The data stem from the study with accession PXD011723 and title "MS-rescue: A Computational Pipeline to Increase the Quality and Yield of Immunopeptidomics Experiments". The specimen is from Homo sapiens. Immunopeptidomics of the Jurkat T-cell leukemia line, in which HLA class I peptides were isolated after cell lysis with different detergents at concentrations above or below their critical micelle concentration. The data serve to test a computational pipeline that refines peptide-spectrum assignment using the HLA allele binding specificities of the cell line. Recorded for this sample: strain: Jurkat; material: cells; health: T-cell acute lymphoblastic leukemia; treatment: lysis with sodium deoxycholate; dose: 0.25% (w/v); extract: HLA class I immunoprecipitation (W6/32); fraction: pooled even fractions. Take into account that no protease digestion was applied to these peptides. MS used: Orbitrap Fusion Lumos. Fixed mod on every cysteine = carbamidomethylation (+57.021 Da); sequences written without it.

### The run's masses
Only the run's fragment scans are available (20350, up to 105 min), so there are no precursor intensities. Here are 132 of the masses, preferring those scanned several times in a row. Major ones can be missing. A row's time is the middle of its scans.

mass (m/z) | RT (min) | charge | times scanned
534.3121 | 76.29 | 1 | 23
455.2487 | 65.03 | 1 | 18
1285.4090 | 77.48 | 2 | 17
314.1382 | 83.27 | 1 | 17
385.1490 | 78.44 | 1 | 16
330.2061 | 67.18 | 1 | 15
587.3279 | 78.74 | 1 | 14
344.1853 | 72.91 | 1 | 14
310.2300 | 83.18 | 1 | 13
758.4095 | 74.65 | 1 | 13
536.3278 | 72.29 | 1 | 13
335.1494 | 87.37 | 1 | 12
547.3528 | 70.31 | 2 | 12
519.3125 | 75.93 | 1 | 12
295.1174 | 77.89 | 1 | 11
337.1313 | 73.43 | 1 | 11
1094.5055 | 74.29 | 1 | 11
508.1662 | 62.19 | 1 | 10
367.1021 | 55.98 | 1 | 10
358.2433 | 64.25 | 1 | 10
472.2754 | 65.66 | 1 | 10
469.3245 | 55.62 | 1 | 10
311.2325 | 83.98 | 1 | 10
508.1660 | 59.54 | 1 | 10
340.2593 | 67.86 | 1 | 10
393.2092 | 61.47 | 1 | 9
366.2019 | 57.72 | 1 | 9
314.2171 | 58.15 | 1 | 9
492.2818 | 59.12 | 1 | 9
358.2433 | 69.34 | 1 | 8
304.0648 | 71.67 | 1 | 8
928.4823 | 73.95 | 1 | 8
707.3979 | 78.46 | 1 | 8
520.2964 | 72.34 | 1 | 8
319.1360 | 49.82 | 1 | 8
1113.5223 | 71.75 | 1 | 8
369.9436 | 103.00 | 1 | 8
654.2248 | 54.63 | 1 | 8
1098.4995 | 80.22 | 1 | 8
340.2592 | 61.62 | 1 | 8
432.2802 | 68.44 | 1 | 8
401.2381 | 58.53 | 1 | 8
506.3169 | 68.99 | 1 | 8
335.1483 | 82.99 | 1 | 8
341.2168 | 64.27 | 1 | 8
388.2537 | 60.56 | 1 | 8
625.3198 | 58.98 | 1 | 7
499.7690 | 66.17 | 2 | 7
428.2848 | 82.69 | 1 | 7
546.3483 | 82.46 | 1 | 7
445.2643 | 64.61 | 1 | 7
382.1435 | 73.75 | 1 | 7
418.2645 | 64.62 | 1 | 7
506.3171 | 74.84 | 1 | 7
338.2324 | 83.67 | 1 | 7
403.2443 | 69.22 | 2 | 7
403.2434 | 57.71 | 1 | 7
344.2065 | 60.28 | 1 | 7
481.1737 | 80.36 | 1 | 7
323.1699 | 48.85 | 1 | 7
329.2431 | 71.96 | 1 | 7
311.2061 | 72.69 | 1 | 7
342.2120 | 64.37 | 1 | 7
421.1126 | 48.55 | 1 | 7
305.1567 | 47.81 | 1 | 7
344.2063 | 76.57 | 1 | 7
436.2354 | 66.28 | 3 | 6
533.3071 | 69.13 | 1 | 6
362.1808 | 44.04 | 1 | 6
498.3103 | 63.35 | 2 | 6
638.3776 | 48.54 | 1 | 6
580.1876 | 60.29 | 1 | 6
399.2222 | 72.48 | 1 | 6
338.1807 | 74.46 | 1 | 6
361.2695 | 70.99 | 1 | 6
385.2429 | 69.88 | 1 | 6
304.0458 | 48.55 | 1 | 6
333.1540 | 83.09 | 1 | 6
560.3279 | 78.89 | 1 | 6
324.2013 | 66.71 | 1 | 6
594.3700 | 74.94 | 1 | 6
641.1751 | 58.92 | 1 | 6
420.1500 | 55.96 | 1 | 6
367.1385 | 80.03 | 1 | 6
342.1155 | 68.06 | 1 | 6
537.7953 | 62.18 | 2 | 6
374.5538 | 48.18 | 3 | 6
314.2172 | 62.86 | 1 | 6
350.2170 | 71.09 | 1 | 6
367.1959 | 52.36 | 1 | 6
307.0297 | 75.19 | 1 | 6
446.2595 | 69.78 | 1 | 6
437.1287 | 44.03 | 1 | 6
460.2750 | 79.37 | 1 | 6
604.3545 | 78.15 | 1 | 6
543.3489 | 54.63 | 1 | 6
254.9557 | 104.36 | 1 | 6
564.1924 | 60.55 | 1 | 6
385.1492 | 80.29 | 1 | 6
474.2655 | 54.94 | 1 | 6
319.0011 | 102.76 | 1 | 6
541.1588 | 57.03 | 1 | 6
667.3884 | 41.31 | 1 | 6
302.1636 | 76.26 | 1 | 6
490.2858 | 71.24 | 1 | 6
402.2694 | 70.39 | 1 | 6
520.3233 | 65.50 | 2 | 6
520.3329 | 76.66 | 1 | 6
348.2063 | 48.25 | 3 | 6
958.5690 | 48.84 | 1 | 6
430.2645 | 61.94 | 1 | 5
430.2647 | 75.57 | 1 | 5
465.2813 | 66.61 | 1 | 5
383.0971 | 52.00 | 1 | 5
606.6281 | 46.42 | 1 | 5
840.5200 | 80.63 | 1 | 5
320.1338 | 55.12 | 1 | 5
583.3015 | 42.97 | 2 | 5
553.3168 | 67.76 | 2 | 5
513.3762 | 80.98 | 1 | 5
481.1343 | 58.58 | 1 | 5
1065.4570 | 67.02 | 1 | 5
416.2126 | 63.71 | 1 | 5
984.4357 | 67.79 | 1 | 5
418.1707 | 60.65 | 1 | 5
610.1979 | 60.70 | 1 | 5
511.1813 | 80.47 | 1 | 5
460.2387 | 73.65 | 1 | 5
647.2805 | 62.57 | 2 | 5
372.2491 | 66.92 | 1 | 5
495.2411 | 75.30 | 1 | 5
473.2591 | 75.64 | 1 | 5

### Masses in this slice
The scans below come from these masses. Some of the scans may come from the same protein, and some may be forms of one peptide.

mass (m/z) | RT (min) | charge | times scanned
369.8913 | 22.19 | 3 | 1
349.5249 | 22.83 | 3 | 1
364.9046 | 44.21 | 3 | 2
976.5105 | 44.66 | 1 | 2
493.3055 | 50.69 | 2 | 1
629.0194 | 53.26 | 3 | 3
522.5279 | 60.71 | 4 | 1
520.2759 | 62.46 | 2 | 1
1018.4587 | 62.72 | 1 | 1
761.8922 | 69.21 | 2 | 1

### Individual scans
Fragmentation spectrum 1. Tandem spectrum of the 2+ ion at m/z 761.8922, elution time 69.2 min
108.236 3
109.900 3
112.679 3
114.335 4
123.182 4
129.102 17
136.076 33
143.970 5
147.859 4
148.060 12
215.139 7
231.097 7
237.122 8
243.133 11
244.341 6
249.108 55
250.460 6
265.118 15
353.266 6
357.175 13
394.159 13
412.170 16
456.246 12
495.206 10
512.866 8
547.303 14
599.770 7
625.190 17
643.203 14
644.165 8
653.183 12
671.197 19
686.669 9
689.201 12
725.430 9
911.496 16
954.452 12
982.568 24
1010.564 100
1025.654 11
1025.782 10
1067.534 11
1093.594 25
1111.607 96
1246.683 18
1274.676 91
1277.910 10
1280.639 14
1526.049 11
Proposed sequence: LENVIRDAVTYTE [firm]
Fragment matches:
imm Y	136.076
y1	148.060
a2	215.139
y2-18	231.097
int TY-28	237.122
b2	243.133
y2	249.108
int TY	265.118
b3	357.175
y3-18	394.159
y3	412.170
b4	456.246
y4-18	495.206
b10-18^2+	547.303
b6	725.430
b8	911.496
y8	954.452
a9	982.568
b9	1010.564
y9	1067.534
b10-18	1093.594
b10	1111.607
a11	1246.683
b11	1274.676
y11	1280.639

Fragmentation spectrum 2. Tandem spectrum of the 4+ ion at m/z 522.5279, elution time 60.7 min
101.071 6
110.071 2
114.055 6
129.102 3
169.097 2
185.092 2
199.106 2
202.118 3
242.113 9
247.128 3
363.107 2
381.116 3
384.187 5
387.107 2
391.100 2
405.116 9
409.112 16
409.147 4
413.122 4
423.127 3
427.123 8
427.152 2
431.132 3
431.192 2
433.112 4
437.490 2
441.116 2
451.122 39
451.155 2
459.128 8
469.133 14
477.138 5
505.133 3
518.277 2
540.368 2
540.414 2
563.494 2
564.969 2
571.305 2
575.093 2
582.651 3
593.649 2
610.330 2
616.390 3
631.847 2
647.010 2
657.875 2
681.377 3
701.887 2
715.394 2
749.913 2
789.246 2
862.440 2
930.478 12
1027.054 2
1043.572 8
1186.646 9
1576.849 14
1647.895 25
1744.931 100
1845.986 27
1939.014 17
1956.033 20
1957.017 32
Proposed sequence: [Acetyl]-AQTPAFDKPKVELHVHLD [firm]
Fragment matches:
imm Q	101.071
imm H	110.071
b1	114.055
int PA	169.097
int TP	199.106
b2	242.113
y2	247.128
y3	384.187
int PAFD	431.192
precursor-17^4+	518.277
y11^2+	657.875
y12^2+	715.394
y7	862.440
y10	1186.646
y13	1576.849
y14	1647.895
y15	1744.931
y16	1845.986
y17-18	1956.033
y17-17	1957.017

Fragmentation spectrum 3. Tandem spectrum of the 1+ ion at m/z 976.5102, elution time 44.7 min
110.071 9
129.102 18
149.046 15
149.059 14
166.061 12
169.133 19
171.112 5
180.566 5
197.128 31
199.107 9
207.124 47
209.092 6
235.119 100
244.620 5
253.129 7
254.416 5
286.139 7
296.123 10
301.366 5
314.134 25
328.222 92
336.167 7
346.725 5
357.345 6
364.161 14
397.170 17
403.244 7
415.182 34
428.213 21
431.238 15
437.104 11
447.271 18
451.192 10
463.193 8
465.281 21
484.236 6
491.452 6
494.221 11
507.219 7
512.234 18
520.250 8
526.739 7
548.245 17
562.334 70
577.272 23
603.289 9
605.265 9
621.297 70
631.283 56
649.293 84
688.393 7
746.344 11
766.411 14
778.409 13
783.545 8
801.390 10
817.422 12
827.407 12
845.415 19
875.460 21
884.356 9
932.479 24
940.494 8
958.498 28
Proposed sequence: TPSEPHPVL [firm]
Fragment matches:
imm H	110.071
int PV-28	169.133
a2	171.112
int PV	197.128
b2	199.107
int PH-28	207.124
int PH	235.119
b3	286.139
int PSE-18	296.123
int PSE	314.134
y3	328.222
int EPH	364.161
b4-18	397.170
b4	415.182
int PHPV	431.238
y4-18	447.271
int SEPH	451.192
y4	465.281
a5	484.236
b5-18	494.221
b5	512.234
int PSEPH	548.245
y5	562.334
a6	621.297
b6-18	631.283
b6	649.293
b7	746.344
y7	778.409
a8	817.422
b8-18	827.407
b8	845.415
y8	875.460
precursor-18	958.498

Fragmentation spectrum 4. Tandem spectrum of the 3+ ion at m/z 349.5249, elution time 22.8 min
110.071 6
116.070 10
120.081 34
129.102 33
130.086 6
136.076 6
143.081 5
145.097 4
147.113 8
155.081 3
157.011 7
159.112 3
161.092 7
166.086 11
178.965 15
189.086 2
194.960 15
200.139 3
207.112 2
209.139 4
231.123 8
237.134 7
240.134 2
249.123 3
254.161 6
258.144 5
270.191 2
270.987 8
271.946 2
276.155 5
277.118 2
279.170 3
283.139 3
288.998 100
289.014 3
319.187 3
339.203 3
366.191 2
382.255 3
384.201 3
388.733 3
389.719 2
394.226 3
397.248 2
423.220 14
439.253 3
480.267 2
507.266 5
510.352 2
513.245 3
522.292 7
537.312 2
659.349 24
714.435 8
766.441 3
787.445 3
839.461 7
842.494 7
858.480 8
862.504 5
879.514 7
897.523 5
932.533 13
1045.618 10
Proposed sequence: STAKHVFEK [firm]
Fragment matches:
imm H	110.071
imm F	120.081
y1-18	129.102
y1-17	130.086
y1	147.113
a2	161.092
b2	189.086
y2-18	258.144
y2	276.155
int HVF	384.201
y6^2+	394.226
y3	423.220
y8^2+	480.267
b5-18	507.266
int HVFE	513.245
y4	522.292
y5	659.349
y6	787.445
y7	858.480

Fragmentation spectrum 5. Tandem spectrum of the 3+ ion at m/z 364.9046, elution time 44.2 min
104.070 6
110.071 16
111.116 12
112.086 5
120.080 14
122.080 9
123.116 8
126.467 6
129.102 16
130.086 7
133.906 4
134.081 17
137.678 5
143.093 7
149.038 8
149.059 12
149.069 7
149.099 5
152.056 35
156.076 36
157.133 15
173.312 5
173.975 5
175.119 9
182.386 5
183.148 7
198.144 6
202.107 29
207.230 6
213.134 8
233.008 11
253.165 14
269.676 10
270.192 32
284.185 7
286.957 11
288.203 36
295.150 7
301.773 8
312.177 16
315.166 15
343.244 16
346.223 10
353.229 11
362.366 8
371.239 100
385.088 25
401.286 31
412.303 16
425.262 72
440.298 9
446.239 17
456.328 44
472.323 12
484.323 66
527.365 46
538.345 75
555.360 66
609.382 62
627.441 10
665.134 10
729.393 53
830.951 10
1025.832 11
Proposed sequence: RLTIAILRH [firm]
Fragment matches:
imm H	110.071
imm R-17	112.086
y1	156.076
y3^2+	213.134
b2-17	253.165
y4^2+	269.676
b2	270.192
y2-17	295.150
y2	312.177
a3	343.244
b3-18	353.229
b3	371.239
y3	425.262
a4	456.328
b4	484.323
a5	527.365
y4	538.345
b5	555.360
y5	609.382

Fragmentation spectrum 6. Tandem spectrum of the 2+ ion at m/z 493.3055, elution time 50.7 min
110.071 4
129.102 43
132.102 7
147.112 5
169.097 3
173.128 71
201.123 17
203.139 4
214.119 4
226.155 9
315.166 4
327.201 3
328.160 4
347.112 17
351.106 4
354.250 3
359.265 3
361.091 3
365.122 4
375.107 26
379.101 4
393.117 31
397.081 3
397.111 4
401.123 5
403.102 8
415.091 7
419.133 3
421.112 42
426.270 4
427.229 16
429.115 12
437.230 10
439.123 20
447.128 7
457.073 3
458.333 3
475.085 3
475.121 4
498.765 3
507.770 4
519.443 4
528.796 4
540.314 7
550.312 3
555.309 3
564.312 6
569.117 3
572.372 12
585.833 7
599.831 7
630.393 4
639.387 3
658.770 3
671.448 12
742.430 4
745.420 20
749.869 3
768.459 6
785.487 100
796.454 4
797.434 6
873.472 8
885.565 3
Proposed sequence: TVNVNVIVK [firm]
Fragment matches:
y1-18	129.102
y1	147.112
a2	173.128
b2	201.123
b3	315.166
int NVI	327.201
int NVN	328.160
y3	359.265
int VNVI	426.270
int VNVN	427.229
y4	458.333
y5	572.372
y6	671.448
y7-17	768.459
y7	785.487

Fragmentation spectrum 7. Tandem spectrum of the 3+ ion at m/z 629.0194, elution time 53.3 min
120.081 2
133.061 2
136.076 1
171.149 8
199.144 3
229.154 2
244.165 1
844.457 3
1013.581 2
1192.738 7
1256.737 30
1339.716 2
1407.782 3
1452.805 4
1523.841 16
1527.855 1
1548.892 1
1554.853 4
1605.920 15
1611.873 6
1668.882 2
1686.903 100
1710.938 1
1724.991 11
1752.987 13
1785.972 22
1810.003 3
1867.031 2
Proposed sequence: VVYALKRQGRTLYGFGG [firm]
Fragment matches:
imm F	120.081
y2	133.061
imm Y	136.076
a2	171.149
b2	199.144
y12	1339.716
y13	1452.805
y14	1523.841
b13	1548.892
b14	1605.920
y15-18	1668.882
y15	1686.903
a15	1724.991
b15	1752.987
y16	1785.972
b16	1810.003

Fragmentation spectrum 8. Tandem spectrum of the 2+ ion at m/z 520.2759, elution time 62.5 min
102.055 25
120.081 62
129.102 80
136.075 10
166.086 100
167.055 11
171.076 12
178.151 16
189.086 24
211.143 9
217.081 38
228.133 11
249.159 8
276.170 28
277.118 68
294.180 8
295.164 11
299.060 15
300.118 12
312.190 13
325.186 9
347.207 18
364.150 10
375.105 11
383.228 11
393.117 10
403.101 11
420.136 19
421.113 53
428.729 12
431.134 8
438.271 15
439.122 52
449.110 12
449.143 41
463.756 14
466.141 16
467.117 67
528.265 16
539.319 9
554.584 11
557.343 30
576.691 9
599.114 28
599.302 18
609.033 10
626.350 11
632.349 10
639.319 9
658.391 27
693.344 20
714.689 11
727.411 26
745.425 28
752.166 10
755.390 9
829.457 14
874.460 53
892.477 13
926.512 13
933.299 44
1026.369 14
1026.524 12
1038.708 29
Proposed sequence: FKAPITSEF [firm]
Fragment matches:
imm E	102.055
imm F	120.081
y1	166.086
b2	276.170
y2-18	277.118
int PIT-18	294.180
int PIT	312.190
b3	347.207
y3-18	364.150
int APIT	383.228
b8-18^2+	428.729
int PITSE	528.265
b5	557.343
b6	658.391
y6	693.344
b7-18	727.411
b7	745.425
b8	874.460
y8	892.477

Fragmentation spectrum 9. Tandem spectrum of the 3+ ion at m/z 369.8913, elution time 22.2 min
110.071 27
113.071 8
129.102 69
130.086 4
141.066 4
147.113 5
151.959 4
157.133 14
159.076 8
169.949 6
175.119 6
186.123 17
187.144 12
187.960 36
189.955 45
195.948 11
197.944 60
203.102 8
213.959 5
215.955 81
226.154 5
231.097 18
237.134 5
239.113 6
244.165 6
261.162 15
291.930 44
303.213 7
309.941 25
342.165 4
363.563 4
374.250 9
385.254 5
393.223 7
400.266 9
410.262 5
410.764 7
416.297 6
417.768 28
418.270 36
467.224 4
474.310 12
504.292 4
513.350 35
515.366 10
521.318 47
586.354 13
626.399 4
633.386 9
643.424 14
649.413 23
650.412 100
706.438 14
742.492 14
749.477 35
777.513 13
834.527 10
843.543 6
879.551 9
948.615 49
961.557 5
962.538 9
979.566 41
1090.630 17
Proposed sequence: KTEVHIRPK [firm]
Fragment matches:
imm H	110.071
y1-18	129.102
y1-17	130.086
y1	147.113
y2-18	226.154
y2	244.165
b3-17	342.165
y3	400.266
int TEVH	467.224
y4	513.350
y5-17	633.386
y5	650.412
y6	749.477
b8	961.557
y8-17	962.538
y8	979.566

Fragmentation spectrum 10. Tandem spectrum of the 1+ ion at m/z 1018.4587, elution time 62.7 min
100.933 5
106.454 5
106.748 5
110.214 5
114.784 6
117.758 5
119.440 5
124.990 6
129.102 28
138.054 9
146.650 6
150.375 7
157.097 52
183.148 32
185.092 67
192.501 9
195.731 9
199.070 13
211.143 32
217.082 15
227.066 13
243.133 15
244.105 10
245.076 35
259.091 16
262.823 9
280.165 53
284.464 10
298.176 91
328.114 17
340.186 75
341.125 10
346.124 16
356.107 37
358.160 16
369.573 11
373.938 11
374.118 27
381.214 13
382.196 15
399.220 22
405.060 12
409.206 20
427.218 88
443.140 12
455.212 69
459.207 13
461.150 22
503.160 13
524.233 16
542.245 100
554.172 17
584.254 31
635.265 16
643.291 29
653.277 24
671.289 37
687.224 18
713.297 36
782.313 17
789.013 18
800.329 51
Proposed sequence: SPLEDEESL [firm]
Fragment matches:
a2	157.097
b2	185.092
b3	298.176
int EES-18	328.114
int PLE	340.186
int EES	346.124
int EDE-18	356.107
int LED	358.160
int EDE	374.118
a4	399.220
b4-18	409.206
b4	427.218
int PLED	455.212
y4-18	459.207
int DEES	461.150
int EDEE	503.160
b5-18	524.233
b5	542.245
int PLEDE	584.254
a6	643.291
b6-18	653.277
b6	671.289
int PLEDEE	713.297
b7-18	782.313
b7	800.329

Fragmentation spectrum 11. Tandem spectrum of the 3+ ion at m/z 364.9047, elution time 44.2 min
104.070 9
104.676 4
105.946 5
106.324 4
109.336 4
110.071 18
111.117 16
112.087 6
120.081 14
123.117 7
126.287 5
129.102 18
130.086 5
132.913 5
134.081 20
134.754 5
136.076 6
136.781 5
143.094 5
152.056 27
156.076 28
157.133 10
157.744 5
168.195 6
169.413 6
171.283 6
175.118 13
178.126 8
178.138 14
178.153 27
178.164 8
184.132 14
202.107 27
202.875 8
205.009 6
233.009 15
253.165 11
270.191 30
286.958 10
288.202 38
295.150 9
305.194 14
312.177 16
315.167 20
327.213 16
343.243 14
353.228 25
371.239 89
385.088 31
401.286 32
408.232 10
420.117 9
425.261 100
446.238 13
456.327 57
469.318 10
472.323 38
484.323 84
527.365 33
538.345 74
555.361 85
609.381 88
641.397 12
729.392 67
Same precursor as scan 5 and at about the same time. The peaks in common include that scan's b3, b4, b5, y1, y2, y3, y4 and y5.
Proposed sequence: RLTIAILRH [firm]
Fragment matches:
imm H	110.071
imm R-17	112.087
y1	156.076
b2-17	253.165
b2	270.191
y2-17	295.150
y5^2+	305.194
y2	312.177
a3	343.243
b3-18	353.228
b3	371.239
y3-17	408.232
y3	425.261
a4	456.327
b8^2+	469.318
b4	484.323
a5	527.365
y4	538.345
b5	555.361
y5	609.381

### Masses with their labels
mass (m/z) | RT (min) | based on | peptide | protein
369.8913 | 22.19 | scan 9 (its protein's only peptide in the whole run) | KTEVHIRPK | LAP3 (rests on one peptide)
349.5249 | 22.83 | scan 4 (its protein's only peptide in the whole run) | STAKHVFEK | KNTC1 (rests on one peptide)
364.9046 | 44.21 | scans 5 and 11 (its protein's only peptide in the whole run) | RLTIAILRH | RNF123 (rests on one peptide)
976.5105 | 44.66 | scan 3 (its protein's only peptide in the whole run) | TPSEPHPVL | YTHDF2 (rests on one peptide)
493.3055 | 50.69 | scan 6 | TVNVNVIVK | CLSPN
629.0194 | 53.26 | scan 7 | VVYALKRQGRTLYGFGG | H4C1
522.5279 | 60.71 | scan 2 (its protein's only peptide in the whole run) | [Acetyl]-AQTPAFDKPKVELHVHLD | ADA (rests on one peptide)
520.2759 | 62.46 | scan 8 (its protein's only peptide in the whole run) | FKAPITSEF | AMMECR1L (rests on one peptide)
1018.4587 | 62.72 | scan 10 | SPLEDEESL | CLSPN
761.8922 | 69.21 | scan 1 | LENVIRDAVTYTE | H4C1

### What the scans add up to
- Scans 1 and 7: 2 peptides of Histone H4 (H4C1, P62805). These scans cover residues 63-75 and 87-103 of its 103 residues.
- Scans 6 and 10: 2 peptides of Claspin (CLSPN, Q9HAW4). These scans cover residues 225-233 and 550-558 of its 1339 residues.